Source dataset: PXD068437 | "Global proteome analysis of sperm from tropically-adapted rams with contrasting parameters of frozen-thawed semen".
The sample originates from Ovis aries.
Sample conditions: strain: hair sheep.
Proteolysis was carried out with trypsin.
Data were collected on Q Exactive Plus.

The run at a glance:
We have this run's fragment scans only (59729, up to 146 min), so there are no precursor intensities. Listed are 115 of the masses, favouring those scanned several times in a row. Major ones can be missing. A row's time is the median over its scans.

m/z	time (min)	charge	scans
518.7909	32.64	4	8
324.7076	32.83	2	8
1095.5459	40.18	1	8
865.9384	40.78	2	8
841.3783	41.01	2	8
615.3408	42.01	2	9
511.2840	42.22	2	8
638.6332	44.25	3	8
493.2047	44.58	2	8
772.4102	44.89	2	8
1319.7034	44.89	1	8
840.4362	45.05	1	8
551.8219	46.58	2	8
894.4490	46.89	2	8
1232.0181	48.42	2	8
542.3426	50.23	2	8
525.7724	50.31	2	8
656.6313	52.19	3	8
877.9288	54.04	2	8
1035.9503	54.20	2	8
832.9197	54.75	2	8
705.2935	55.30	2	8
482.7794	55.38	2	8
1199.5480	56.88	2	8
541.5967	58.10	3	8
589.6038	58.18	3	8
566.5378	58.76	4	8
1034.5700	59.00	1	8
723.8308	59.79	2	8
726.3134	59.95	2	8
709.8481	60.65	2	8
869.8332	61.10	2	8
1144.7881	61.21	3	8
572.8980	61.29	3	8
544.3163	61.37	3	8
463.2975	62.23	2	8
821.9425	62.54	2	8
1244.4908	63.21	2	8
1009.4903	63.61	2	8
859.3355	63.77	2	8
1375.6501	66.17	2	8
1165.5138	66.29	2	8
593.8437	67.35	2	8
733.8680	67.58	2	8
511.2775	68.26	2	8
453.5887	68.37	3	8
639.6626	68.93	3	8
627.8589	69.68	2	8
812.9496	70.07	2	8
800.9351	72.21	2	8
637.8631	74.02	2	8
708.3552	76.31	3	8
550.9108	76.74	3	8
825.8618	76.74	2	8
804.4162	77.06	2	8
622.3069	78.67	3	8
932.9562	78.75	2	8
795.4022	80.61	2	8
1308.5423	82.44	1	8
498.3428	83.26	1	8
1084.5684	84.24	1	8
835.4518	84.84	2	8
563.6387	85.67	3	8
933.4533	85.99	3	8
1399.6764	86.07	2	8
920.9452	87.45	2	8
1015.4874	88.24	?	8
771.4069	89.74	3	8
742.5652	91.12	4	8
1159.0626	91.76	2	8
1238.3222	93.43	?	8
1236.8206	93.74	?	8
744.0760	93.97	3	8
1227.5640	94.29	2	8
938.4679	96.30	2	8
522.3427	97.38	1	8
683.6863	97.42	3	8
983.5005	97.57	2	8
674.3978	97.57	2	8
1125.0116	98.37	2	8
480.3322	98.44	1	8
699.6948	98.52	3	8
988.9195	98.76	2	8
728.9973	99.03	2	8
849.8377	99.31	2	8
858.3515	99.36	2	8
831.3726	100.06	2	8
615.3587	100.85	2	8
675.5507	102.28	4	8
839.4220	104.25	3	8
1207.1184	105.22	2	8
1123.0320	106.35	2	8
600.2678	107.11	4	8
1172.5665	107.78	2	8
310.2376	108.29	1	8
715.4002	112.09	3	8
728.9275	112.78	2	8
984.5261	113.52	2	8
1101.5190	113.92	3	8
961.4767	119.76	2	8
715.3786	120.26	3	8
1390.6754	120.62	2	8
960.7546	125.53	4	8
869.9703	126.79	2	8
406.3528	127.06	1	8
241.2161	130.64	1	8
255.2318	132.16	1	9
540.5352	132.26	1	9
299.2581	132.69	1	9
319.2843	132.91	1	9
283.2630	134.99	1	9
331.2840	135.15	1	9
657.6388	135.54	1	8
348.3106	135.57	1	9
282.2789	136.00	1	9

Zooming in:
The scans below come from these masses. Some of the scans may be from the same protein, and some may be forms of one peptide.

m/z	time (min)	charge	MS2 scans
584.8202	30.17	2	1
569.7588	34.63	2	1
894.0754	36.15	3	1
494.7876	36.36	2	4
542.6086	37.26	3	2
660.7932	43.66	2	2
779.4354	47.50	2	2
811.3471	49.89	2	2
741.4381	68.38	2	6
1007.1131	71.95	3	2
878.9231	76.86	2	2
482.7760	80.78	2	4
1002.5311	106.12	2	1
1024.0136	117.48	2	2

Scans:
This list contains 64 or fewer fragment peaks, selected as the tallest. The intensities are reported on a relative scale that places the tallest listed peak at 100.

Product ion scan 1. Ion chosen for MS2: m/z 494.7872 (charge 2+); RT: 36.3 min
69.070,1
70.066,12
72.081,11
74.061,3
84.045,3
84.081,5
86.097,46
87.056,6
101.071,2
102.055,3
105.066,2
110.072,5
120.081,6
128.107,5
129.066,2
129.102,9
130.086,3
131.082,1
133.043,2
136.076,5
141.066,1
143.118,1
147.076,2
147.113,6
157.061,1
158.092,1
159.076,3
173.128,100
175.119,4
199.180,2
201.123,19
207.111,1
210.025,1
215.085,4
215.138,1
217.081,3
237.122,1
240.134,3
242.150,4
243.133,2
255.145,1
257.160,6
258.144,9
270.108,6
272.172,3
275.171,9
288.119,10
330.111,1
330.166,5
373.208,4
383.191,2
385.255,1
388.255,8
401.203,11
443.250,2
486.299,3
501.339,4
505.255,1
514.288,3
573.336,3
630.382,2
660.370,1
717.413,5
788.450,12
Peak labels: y1 +K (147.113), y2 +Q (275.171), y3 +I (388.255), y4 +I (501.339), y5 +E (630.382), y6 +S (717.413), y7 +A (788.450), b2 +SI (201.123), y1-H2O (129.102), y1-NH3 (130.086), y2-H2O (257.160), y2-NH3 (258.144), a2 (173.128), internal-AS-CO (131.082), internal-AS-H2O (141.066), internal-AS (159.076), internal-EI-CO (215.138), internal-SE (217.081), internal-IQ (242.150), internal-EI (243.133), internal-ASE-H2O (270.108), internal-ASE (288.119), internal-SEI (330.166), internal-IASE (401.203), internal-SEII (443.250), E-H2O immonium (84.045), K-NH3 immonium (84.081), L/I immonium (86.097), Q immonium (101.071), E immonium (102.055)
Rank 1: SIASEIIQK (confidence 99%)

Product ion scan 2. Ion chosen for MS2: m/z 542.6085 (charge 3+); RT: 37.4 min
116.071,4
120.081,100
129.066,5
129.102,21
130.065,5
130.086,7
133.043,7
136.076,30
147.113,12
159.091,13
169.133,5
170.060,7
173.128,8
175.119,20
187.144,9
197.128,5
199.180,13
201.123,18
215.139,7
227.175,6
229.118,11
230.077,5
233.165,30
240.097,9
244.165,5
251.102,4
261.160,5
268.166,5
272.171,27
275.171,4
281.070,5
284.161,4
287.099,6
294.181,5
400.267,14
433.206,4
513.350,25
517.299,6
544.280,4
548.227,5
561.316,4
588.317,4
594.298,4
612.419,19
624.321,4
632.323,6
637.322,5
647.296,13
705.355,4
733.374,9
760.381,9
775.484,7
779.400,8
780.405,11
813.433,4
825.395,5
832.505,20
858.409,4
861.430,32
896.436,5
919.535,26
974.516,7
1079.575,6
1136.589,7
Peak labels: y1 +R (175.119), y2 +P (272.171), y3 +K (400.267), y4 +L (513.350), y5 +V (612.419), y6 +Y (775.484), y7 +G (832.505), y8 +S (919.535), y9 +C(cam) (1079.575), y10 +G (1136.589), b2 +FL (261.160), a2 (233.165), internal-LD-CO (201.123), internal-LD (229.118), internal-DN (230.077), internal-DNG (287.099), F immonium (120.081), C(cam) immonium (133.043), Y immonium (136.076)
Rank 1: FLDNGC(cam)SGYVLKPR (confidence 99%)

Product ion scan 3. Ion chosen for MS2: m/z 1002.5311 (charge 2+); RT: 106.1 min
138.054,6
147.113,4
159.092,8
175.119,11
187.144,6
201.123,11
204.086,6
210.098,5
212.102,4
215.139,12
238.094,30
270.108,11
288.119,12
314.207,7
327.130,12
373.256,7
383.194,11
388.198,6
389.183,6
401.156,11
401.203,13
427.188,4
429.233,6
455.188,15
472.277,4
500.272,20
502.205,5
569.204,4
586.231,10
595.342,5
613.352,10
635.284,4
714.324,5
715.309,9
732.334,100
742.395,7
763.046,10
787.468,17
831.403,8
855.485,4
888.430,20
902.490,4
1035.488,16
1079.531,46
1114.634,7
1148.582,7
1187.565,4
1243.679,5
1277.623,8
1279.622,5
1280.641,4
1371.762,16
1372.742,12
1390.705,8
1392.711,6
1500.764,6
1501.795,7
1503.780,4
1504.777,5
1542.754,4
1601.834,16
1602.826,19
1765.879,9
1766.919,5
Peak labels: y1 +K (147.113), y5 (635.284), y6 +P (732.334), y7 +V (831.403), y8 +G (888.430), y9 +F (1035.488), y10 +I (1148.582), y11 +E (1277.623), y12 +I (1390.705), y13 +I (1503.780), b3 +ADT (288.119), b4 +L (401.203), b5 +V (500.272), b6 +I (613.352), b8 +IE (855.485), y3-NH3 (389.183), y6-H2O (714.324), y6-NH3 (715.309), b3-H2O (270.108), b4-H2O (383.194), b6-H2O (595.342), a5 (472.277), internal-TL-CO (187.144), internal-PN (212.102), internal-TL (215.139), internal-TLV (314.207), internal-PND (327.130), internal-DTLV (429.233), internal-PNDQ (455.188), internal-PNDQM (586.231), y13 isotope (1504.777)
Rank 1: ADTLVIIEIFGVPNDQMK via the M+1 peak (confidence 99%)

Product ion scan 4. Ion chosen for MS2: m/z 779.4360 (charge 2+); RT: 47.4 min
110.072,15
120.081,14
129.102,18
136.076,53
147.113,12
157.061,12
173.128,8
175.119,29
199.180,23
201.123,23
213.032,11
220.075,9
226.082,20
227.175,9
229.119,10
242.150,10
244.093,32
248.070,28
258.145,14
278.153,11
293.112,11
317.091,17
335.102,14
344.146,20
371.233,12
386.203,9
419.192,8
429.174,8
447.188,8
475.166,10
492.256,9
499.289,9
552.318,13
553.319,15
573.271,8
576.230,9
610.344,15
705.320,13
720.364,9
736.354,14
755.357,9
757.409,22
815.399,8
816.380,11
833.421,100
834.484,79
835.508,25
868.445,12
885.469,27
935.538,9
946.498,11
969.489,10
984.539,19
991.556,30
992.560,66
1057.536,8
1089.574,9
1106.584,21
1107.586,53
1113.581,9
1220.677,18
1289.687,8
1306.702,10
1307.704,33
Peak labels: y1 +K (147.113), y6 (736.354), y7 +P (833.421), y8 +L (946.498), b2 +LI (227.175), b4 +SG (371.233), y1-H2O (129.102), y7-H2O (815.399), y7-NH3 (816.380), y9-NH3 (1057.536), a2 (199.180), internal-ISG (258.145), internal-SGIQ (386.203), Y immonium (136.076)
Rank 1: LISGIQLPPSYQNK (confidence 90%)

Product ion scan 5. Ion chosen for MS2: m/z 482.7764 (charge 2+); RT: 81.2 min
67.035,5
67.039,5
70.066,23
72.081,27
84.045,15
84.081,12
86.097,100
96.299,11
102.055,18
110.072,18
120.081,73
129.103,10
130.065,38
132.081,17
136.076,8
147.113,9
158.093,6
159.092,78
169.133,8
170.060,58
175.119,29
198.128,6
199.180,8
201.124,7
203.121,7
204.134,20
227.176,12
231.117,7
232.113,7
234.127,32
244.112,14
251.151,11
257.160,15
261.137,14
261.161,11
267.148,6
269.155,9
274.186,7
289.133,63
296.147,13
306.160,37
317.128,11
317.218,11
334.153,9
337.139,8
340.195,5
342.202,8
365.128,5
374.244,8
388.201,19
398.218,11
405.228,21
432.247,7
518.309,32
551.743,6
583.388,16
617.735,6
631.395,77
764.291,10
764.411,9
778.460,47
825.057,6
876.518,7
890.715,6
Peak labels: y1 +R (175.119), y2 +V (274.186), y3 +M (405.228), y4 +L (518.309), y5 +L (631.395), y6 +F (778.460), b2 +WF (334.153), y1-NH3 (158.093), y2-NH3 (257.160), y3-NH3 (388.201), a2 (306.160), internal-LL-CO (199.180), internal-MV-CO (203.121), internal-LL (227.176), internal-MV (231.117), internal-FL (261.161), internal-FLL (374.244), V immonium (72.081), L/I immonium (86.097), F immonium (120.081), W immonium (159.092)
Rank 1: WFLLMVR (confidence 99%)

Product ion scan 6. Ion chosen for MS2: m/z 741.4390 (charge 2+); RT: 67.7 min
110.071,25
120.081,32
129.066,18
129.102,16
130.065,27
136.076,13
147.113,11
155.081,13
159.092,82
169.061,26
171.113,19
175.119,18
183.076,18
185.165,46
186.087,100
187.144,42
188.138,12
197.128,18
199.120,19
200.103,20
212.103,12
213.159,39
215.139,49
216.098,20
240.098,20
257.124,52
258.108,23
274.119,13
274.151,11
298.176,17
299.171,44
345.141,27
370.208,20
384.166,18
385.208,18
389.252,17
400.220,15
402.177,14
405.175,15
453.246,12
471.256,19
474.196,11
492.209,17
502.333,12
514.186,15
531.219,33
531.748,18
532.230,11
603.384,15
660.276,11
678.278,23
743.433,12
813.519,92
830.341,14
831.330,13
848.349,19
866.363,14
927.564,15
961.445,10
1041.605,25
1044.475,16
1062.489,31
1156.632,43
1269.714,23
Peak labels: y1 +R (175.119), y3 +TI (389.252), y4 +L (502.333), y5 +T (603.384), y7 +PL (813.519), y8 +N (927.564), y9 +N (1041.605), y10 +D (1156.632), y11 +I (1269.714), b2 +VL (213.159), a2 (185.165)
Rank 1: VLIDNNPLTLTIR (confidence 99%)

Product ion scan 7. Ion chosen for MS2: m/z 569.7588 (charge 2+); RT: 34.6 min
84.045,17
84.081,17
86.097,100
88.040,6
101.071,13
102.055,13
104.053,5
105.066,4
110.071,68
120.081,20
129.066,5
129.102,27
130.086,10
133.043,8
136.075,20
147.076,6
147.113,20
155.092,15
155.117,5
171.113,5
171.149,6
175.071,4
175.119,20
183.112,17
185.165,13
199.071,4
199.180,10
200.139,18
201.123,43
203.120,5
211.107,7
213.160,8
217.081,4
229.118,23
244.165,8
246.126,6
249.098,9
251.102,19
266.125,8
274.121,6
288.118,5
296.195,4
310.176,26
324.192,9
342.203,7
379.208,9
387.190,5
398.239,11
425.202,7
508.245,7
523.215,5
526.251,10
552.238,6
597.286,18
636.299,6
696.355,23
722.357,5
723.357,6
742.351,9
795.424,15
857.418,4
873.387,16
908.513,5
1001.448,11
Peak labels: y1 +R (175.119), y3 +GF (379.208), y6 +SFE (742.351), y7 +M (873.387), y8 +Q (1001.448), b2 +HQ (266.125), b2-NH3 (249.098), E-H2O immonium (84.045), Q immonium (101.071), E immonium (102.055), M immonium (104.053), H immonium (110.071), F immonium (120.081)
Rank 1: HQMSFEGFR (confidence 90%)

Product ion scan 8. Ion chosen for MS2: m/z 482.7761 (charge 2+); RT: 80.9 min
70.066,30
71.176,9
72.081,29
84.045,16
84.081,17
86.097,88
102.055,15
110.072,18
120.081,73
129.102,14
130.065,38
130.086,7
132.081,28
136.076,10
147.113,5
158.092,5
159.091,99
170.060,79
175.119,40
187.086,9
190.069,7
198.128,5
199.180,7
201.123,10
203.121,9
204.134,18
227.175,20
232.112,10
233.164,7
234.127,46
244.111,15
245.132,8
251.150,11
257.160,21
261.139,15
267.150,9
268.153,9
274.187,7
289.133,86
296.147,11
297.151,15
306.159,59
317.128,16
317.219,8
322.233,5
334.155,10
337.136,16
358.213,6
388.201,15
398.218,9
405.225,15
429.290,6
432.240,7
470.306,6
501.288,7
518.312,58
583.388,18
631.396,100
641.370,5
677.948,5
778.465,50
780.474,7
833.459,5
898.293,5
Same precursor as scan 5 and at about the same time. Shared peaks include scan 5's b2, y1, y2, y3, y4, y5 and y6.
Peak labels: y1 +R (175.119), y2 +V (274.187), y3 +M (405.225), y4 +L (518.312), y5 +L (631.396), y6 +F (778.465), b2 +WF (334.155), y1-NH3 (158.092), y2-NH3 (257.160), y3-NH3 (388.201), y4-NH3 (501.288), a2 (306.159), internal-LL-CO (199.180), internal-LL (227.175), internal-LM (245.132), internal-LLM (358.213), V immonium (72.081), L/I immonium (86.097), F immonium (120.081), W immonium (159.091)
Rank 1: WFLLMVR (confidence 99%)

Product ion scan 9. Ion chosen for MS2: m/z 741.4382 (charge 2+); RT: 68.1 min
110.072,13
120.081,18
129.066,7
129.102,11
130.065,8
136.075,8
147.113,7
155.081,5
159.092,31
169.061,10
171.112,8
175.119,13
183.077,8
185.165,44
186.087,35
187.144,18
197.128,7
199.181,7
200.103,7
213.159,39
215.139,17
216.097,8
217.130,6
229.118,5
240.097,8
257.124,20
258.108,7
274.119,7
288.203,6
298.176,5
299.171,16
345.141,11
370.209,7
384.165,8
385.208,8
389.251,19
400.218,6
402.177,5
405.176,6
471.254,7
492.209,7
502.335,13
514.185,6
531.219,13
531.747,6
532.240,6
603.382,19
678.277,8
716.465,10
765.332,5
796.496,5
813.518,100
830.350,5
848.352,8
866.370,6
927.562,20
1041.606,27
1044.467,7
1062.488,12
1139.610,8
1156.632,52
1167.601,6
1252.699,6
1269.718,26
The same precursor as scan 6 and at about the same time. Shared peaks include that scan's y3, y4, y5, y7, y8, y9, y10 and y11.
Peak labels: y1 +R (175.119), y2 +I (288.203), y3 +T (389.251), y4 +L (502.335), y5 +T (603.382), y6 +L (716.465), y7 +P (813.518), y8 +N (927.562), y9 +N (1041.606), y10 +D (1156.632), y11 +I (1269.718), b2 +VL (213.159), y7-NH3 (796.496), y10-NH3 (1139.610), y11-NH3 (1252.699), a2 (185.165), internal-LT-CO (187.144), internal-LT-H2O (197.128), internal-LT (215.139), internal-ID (229.118)
Rank 1: VLIDNNPLTLTIR (confidence 99%)

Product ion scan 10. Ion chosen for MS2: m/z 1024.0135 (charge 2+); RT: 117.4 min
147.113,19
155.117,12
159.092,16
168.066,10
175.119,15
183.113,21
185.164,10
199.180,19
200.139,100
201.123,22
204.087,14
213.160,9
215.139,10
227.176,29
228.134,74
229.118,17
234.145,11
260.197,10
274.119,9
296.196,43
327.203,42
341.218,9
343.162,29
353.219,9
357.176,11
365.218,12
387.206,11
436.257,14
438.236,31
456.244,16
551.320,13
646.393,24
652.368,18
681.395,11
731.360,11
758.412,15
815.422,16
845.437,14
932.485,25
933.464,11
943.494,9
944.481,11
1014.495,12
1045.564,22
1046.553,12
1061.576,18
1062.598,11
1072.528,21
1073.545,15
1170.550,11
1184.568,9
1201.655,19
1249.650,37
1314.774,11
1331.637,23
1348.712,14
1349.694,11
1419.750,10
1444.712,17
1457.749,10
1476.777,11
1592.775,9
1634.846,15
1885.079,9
Peak labels: y1 +K (147.113), y2 +S (234.145), y4 +GF (438.236), y5 +L (551.320), y6 +T (652.368), y7 +Y (815.422), y8 +Q (943.494), y9 +E (1072.528), y11 +MQ (1331.637), y12 +L (1444.712), b2 +NL (228.134), b3 +V (327.203), b4 +E (456.244), b13-NH3 (1592.775), a2 (200.139)
Rank 1: NLVEFLMQEQYTLGFSK (confidence 99%)
Looks chimeric with: VTIVGTGAVGMAC(cam)AIC(cam)ILLK (2+, m/z 1024.06): b2 (201.123), y2 (260.197), y5 (646.393), y11 (1249.650), y12 (1348.712), y13 (1419.750), y14 (1476.777), y16 (1634.846)

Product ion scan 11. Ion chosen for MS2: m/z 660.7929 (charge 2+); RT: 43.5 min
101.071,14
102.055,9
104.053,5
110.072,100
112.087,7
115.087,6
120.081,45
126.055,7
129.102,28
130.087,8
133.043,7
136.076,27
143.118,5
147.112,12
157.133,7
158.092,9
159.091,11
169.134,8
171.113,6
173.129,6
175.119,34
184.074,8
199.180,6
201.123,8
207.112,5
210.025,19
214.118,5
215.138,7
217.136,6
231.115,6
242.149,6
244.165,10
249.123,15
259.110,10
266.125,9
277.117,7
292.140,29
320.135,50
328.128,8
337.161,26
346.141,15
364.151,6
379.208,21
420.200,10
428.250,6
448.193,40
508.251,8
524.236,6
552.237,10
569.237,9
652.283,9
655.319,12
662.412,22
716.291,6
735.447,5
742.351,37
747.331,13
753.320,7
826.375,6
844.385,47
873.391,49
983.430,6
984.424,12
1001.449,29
Relative to scan 7, this peptide measures about 182.07 Da heavier. Shared peaks include that scan's y1, y3, y6, y7 and y8. Shifted by that mass: scan 7's b2 to 448.193 (b4 here).
Peak labels: y1 +R (175.119), y3 +GF (379.208), y4 +E (508.251), y5 +F (655.319), y6 +S (742.351), y7 +M (873.391), y8 +Q (1001.449), b3 +(pyro)-QAH (320.135), b4 +Q (448.193), y1-NH3 (158.092), y8-NH3 (984.424), a3 (292.140), a4 (420.200), prec-NH3 2+ (652.283), internal-FE-CO (249.123), internal-FE-H2O (259.110), internal-HQ (266.125), internal-FE (277.117), internal-AHQ (337.161), internal-SFE-H2O (346.141), internal-SFE (364.151), Q immonium (101.071), E immonium (102.055), M immonium (104.053), H immonium (110.072), R-NH3 immonium (112.087), F immonium (120.081)
Rank 1: (pyro)-QAHQMSFEGFR (confidence 99%)

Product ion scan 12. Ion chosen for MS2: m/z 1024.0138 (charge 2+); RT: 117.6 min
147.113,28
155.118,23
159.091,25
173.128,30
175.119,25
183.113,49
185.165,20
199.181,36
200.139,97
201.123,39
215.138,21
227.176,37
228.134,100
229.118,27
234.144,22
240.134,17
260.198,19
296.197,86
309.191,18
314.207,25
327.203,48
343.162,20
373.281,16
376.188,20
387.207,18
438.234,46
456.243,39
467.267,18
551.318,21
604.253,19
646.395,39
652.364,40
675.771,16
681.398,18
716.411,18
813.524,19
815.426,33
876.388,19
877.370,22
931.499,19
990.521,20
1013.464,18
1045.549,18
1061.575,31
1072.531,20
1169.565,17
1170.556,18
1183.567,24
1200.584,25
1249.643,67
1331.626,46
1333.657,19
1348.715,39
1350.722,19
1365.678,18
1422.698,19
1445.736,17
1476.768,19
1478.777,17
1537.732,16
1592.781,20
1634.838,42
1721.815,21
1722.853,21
The same precursor as scan 10 and at about the same time. Shared peaks include scan 10's y1, y2, y4, y5, y6, y7, y9 and y11.
Peak labels: y1 +K (147.113), y2 +S (234.144), y4 +GF (438.234), y5 +L (551.318), y6 +T (652.364), y7 +Y (815.426), y9 +EQ (1072.531), y10 +Q (1200.584), y11 +M (1331.626), b2 +NL (228.134), b3 +V (327.203), b4 +E (456.243), y10-NH3 (1183.567), b3-H2O (309.191), b13-NH3 (1592.781), a2 (200.139), internal-VEF (376.188)
Rank 1: NLVEFLMQEQYTLGFSK (confidence 99%)
Looks chimeric with: VTIVGTGAVGMAC(cam)AIC(cam)ILLK (2+, m/z 1024.06): b2 (201.123), y2 (260.198), b3 (314.207), y3 (373.281), y5 (646.395), y11 (1249.643), y12 (1348.715), y14 (1476.768), y16 (1634.838)

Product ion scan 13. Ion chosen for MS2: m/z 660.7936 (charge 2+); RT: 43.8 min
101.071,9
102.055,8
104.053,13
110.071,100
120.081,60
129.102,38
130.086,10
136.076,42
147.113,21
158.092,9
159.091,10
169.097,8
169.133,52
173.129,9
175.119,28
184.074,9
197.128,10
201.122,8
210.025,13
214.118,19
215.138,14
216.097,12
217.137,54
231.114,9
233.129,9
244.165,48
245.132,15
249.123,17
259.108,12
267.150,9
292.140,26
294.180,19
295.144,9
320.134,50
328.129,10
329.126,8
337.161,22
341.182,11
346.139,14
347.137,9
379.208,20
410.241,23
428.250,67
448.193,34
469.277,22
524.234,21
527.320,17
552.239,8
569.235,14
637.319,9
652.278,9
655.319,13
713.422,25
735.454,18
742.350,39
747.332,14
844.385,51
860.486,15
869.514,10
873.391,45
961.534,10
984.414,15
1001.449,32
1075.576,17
The same precursor as scan 11 and at about the same time. The peaks in common include that scan's b3, b4, y1, y3, y5, y6, y7 and y8.
Peak labels: y1 +R (175.119), y3 +GF (379.208), y5 +FE (655.319), y6 +S (742.350), y7 +M (873.391), y8 +Q (1001.449), b3 +(pyro)-QAH (320.134), b4 +Q (448.193), y1-NH3 (158.092), y8-NH3 (984.414), a3 (292.140), prec-NH3 2+ (652.278), internal-QMS-H2O (329.126), internal-AHQ (337.161), internal-QMS (347.137), Q immonium (101.071), E immonium (102.055), M immonium (104.053), H immonium (110.071), F immonium (120.081)
Rank 1: (pyro)-QAHQMSFEGFR (confidence 99%)
Looks chimeric with: IMNTFSVVPSPK (2+, m/z 660.35): y1 (147.113), y2 (244.165), b2 (245.132), y4 (428.250), y5 (527.320), y7 (713.422), y8 (860.486), y9 (961.534), y10 (1075.576)

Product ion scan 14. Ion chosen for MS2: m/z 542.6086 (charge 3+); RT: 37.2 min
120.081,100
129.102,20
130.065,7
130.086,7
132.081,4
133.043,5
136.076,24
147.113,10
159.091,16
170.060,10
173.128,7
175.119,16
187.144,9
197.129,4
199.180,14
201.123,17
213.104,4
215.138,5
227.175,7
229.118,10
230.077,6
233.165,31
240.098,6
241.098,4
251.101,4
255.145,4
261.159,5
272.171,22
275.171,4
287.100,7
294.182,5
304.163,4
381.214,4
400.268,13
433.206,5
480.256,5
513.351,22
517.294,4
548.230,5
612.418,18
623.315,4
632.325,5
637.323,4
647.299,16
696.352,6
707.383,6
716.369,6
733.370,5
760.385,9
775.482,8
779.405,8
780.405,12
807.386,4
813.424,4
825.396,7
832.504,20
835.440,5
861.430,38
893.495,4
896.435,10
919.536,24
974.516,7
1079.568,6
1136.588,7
The same precursor as scan 2 and at about the same time. Recurring here: that scan's y3, y4, y5, y6, y7, y8, y9 and y10.
Peak labels: y1 +R (175.119), y2 +P (272.171), y3 +K (400.268), y4 +L (513.351), y5 +V (612.418), y6 +Y (775.482), y7 +G (832.504), y8 +S (919.536), y9 +C(cam) (1079.568), y10 +G (1136.588), b2 +FL (261.159), y2-NH3 (255.145), a2 (233.165), internal-LD-CO (201.123), internal-LD (229.118), internal-DN (230.077), internal-DNG (287.100), F immonium (120.081), C(cam) immonium (133.043), Y immonium (136.076)
Rank 1: FLDNGC(cam)SGYVLKPR (confidence 99%)

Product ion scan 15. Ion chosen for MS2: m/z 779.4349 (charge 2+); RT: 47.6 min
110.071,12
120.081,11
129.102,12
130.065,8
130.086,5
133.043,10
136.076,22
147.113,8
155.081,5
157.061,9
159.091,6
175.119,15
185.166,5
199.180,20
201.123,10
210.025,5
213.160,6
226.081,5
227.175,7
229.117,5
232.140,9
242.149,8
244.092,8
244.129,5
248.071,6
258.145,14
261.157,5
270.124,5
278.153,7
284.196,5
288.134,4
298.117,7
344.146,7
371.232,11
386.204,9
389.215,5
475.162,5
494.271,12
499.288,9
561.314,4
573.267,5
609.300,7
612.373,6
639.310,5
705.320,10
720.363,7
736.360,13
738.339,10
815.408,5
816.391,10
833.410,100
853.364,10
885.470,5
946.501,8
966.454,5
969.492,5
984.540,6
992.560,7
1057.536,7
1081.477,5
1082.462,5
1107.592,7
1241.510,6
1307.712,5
Same precursor as scan 4 and at about the same time. Recurring here: scan 4's b2, b4, y1, y6, y7 and y8.
Peak labels: y1 +K (147.113), y2 +N (261.157), y3 +Q (389.215), y5 +SY (639.310), y6 +P (736.360), y7 +P (833.410), y8 +L (946.501), b2 +LI (227.175), b4 +SG (371.232), b6 +IQ (612.373), y1-H2O (129.102), y1-NH3 (130.086), y2-NH3 (244.129), y7-H2O (815.408), y7-NH3 (816.391), y9-NH3 (1057.536), a2 (199.180), internal-IS (201.123), internal-IQ (242.149), internal-ISG (258.145), internal-SGIQ (386.204), internal-PPSYQ (573.267), Y immonium (136.076)
Rank 1: LISGIQLPPSYQNK (confidence 99%)

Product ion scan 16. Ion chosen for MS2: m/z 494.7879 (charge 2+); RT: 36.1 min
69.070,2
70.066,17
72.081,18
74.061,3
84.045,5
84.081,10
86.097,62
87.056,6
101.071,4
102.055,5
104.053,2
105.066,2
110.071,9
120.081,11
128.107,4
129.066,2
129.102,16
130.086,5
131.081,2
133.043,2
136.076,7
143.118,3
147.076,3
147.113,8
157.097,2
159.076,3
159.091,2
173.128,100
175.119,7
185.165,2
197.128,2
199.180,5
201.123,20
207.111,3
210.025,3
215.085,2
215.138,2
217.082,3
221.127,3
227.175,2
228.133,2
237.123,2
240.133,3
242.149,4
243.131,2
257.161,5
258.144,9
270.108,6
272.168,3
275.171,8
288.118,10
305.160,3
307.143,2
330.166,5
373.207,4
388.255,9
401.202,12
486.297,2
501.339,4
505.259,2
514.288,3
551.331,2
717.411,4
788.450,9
The same precursor as scan 1 and at about the same time. Recurring here: scan 1's b2, y1, y2, y3, y4, y6 and y7.
Peak labels: y1 +K (147.113), y2 +Q (275.171), y3 +I (388.255), y4 +I (501.339), y6 +SE (717.411), y7 +A (788.450), b2 +SI (201.123), y1-H2O (129.102), y1-NH3 (130.086), y2-H2O (257.161), y2-NH3 (258.144), a2 (173.128), internal-AS-CO (131.081), internal-AS (159.076), internal-II-CO (199.180), internal-SE (217.082), internal-II (227.175), internal-IQ (242.149), internal-ASE-H2O (270.108), internal-ASE (288.118), internal-SEI (330.166), internal-IASE (401.202), E-H2O immonium (84.045), K-NH3 immonium (84.081), L/I immonium (86.097), Q immonium (101.071), E immonium (102.055)
Rank 1: SIASEIIQK (confidence 99%)

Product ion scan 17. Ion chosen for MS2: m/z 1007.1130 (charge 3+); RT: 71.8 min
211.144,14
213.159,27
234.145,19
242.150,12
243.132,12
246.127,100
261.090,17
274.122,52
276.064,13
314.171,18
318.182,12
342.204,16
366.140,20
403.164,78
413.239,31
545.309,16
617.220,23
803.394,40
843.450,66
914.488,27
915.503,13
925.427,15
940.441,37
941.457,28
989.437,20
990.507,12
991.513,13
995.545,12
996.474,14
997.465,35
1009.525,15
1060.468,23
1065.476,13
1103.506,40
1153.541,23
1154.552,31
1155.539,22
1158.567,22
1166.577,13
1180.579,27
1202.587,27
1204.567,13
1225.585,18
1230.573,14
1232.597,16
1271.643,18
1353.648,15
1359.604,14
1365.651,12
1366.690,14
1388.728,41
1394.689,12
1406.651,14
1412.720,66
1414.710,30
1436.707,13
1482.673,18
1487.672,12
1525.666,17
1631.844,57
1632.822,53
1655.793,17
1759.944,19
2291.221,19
Peak labels: y2 +SK (234.145), y7 (803.394), y8 +H (940.441), y9 +Y (1103.506), y10 +V (1202.587), y12 +PI (1412.720), y14 +NE (1655.793), b2 +C(cam)L (274.122), b3 +E (403.164), y12-H2O (1394.689), a2 (246.127)
Rank 1: C(cam)LEIDC(cam)WDGSQNEPIVYHGYTFTSK (confidence 90%)

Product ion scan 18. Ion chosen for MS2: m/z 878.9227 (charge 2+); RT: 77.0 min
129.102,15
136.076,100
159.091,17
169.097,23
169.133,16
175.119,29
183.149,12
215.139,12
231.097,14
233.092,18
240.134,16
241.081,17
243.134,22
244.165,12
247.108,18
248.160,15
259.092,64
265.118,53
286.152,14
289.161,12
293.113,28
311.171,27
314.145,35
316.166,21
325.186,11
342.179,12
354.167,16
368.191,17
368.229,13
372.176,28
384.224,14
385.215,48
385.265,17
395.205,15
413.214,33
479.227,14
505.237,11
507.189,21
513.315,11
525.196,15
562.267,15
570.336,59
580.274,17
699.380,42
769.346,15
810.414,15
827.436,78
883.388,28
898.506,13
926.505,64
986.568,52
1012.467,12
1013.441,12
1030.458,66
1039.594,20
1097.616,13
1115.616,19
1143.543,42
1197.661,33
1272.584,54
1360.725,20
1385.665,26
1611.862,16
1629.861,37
Peak labels: y1 +R (175.119), y2 +N (289.161), y4 +SE (505.237), y6 +TY (769.346), y7 +N (883.388), y8 +F (1030.458), y9 +I (1143.543), y10 +E (1272.584), y11 +I (1385.665), b2 +EE (259.092), b3 +I (372.176), b2-H2O (241.081), b3-H2O (354.167), a2 (231.097), Y immonium (136.076)
Rank 1: EEIIEIFNTYSENR (confidence 99%)

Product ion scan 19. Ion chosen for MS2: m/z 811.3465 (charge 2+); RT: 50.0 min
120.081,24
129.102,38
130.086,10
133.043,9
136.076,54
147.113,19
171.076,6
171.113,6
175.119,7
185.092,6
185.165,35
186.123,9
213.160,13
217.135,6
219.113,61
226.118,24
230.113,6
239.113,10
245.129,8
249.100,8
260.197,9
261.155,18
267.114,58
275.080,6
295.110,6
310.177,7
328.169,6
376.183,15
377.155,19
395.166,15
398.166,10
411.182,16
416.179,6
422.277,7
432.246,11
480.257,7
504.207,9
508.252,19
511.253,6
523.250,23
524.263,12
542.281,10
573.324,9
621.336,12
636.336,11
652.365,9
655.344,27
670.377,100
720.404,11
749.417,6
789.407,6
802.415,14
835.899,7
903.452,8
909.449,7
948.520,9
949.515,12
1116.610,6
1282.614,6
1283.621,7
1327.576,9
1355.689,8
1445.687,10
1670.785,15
Peak labels: y1 +K (147.113), y2 +N (261.155), y3 +D (376.183), y4 +F (523.250), y5 +L (636.336), y6 +L (749.417), y7 +C(cam) (909.449), y11 (1327.576), b2 +YM (295.110), y1-H2O (129.102), y1-NH3 (130.086), a2 (267.114), F immonium (120.081), C(cam) immonium (133.043), Y immonium (136.076)
Rank 1: YMDSSEC(cam)LLFDNK (confidence 99%)

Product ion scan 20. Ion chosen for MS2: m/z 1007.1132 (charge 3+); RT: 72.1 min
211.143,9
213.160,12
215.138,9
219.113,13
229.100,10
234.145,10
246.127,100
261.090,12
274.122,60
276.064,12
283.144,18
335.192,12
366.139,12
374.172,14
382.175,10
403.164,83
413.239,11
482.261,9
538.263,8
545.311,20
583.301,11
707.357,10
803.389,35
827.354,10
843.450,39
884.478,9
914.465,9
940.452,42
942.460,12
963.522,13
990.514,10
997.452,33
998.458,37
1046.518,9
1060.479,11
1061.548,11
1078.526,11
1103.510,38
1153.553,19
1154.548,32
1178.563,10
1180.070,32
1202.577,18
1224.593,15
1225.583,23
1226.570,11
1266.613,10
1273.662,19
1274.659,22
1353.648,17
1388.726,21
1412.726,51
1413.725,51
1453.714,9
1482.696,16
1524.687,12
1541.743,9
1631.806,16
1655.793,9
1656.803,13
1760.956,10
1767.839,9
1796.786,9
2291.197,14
Same precursor as scan 17 and at about the same time. Shared peaks include scan 17's b3, y2, y7, y8, y9, y10, y12 and y14.
Peak labels: y2 +SK (234.145), y3 +T (335.192), y4 +F (482.261), y5 +T (583.301), y7 +GY (803.389), y8 +H (940.452), y9 +Y (1103.510), y10 +V (1202.577), y12 +PI (1412.726), y13 +E (1541.743), y14 +N (1655.793), b2 +C(cam)L (274.122), b3 +E (403.164), a2 (246.127), y12 isotope (1413.725), y14 isotope (1656.803)
Rank 1: C(cam)LEIDC(cam)WDGSQNEPIVYHGYTFTSK (confidence 99%)

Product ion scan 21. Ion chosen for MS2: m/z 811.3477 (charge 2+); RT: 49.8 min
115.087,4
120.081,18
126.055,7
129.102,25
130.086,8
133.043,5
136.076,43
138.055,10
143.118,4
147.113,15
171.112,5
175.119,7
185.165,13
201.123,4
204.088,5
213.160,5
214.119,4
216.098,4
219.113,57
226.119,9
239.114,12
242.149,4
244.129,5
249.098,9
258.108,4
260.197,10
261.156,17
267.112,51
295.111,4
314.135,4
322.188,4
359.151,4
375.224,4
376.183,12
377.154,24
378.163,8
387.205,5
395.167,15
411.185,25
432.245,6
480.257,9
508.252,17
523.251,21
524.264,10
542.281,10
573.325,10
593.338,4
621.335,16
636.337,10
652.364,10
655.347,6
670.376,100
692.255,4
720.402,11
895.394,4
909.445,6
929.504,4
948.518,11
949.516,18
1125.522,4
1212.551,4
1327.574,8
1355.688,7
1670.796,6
Same precursor as scan 19 and at about the same time. Shared peaks include scan 19's b2, y1, y2, y3, y4, y5, y7 and y11.
Peak labels: y1 +K (147.113), y2 +N (261.156), y3 +D (376.183), y4 +F (523.251), y5 +L (636.337), y7 +C(cam)L (909.445), y9 +SE (1125.522), y10 +S (1212.551), y11 +D (1327.574), b2 +YM (295.111), y1-H2O (129.102), y1-NH3 (130.086), y2-NH3 (244.129), y3-NH3 (359.151), a2 (267.112), internal-C(cam)LL (387.205), F immonium (120.081), C(cam) immonium (133.043), Y immonium (136.076)
Rank 1: YMDSSEC(cam)LLFDNK (confidence 99%)

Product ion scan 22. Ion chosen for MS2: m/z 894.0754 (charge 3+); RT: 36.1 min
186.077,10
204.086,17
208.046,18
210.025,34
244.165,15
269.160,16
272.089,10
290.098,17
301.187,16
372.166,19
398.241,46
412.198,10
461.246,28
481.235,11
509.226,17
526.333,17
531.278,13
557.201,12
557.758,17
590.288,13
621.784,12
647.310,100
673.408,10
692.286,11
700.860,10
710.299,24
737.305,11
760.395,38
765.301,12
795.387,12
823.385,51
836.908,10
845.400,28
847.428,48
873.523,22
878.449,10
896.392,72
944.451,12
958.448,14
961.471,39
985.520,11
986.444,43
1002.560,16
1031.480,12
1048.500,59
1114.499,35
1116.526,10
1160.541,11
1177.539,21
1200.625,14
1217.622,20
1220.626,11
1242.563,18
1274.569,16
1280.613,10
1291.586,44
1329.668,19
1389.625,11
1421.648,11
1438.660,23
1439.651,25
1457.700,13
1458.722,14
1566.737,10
Peak labels: y4 (461.246), y5 +E (590.288), y6 +G (647.310), y7 +I (760.395), y8 +S (847.428), y9 +N (961.471), y9 2+ (481.235), y10 +S (1048.500), y11 +E (1177.539), y12 +N (1291.586), y13 +F (1438.660), b3 +SFH (372.166), b4 +H (509.226), b6 +SN (710.299), b7 +L (823.385), b7 2+ (412.198), b8 +Y (986.444), b9 +Q (1114.499), b9 2+ (557.758), b10 +Q (1242.563), b10 2+ (621.784), b11 +F (1389.625), y9-NH3 (944.451), y10-NH3 (1031.480), y12-NH3 (1274.569), y13-NH3 (1421.648), b6-H2O (692.286), a7 (795.387), a8 (958.448), y13 isotope (1439.651)
Rank 1: SFHHSNLYQQFNESNSIGESQAR (confidence 99%)

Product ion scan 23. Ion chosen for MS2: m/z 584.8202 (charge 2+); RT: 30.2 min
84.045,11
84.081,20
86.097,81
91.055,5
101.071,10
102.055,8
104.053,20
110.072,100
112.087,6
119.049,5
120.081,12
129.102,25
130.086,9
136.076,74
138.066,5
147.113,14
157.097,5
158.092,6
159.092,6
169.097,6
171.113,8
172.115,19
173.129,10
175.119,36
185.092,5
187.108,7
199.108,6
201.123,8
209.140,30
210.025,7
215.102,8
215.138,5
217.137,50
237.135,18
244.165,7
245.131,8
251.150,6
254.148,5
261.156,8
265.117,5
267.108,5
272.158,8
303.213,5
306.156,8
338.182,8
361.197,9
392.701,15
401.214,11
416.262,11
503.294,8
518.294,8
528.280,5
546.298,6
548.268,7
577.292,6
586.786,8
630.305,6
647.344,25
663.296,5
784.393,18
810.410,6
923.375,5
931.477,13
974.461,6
Peak labels: y1 +R (175.119), y4 +TLE (518.294), y5 +E (647.344), y6 +H (784.393), y6 2+ (392.701), y9 2+ +GTL (528.280), b2 +IG (171.113), b3 +T (272.158), y1-NH3 (158.092), y5-NH3 (630.305), b3-H2O (254.148), a3 (244.165), E-H2O immonium (84.045), L/I immonium (86.097), E immonium (102.055), H immonium (110.072), R-NH3 immonium (112.087)
Rank 1: IGTLHETLER (confidence 99%)

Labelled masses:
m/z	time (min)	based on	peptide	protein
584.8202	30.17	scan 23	IGTLHETLER	PLCZ1
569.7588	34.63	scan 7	HQMSFEGFR	PLCZ1
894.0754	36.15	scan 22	SFHHSNLYQQFNESNSIGESQAR	PLCZ1
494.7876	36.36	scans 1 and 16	SIASEIIQK	PLCZ1
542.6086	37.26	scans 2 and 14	FLDNGC(cam)SGYVLKPR	PLCZ1
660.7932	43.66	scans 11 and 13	(pyro)-QAHQMSFEGFR	PLCZ1
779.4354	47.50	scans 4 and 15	LISGIQLPPSYQNK	PLCZ1
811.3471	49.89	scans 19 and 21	YMDSSEC(cam)LLFDNK	PLCZ1
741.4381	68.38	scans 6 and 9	VLIDNNPLTLTIR	PLCZ1
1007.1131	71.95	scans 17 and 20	C(cam)LEIDC(cam)WDGSQNEPIVYHGYTFTSK	PLCZ1
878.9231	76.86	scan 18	EEIIEIFNTYSENR	PLCZ1
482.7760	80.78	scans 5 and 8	WFLLMVR	PLCZ1
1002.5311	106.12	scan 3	ADTLVIIEIFGVPNDQMK via the M+1 peak	PLCZ1
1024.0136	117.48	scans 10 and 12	NLVEFLMQEQYTLGFSK	PLCZ1

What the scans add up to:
- Scans 1, 2, 3, 4, 5, 6, 7, 8, 9, 10, 11, 12, 13, 14, 15, 16, 17, 18, 19, 20, 21, 22 and 23: 14 peptides of Phospholipase C zeta 1 (PLCZ1, A0AC11AS81). These scans cover residues 5-11, 71-84, 91-116, 125-135, 137-149, 198-222, 301-310, 390-412, 476-489 and 503-547 of its 640 residues.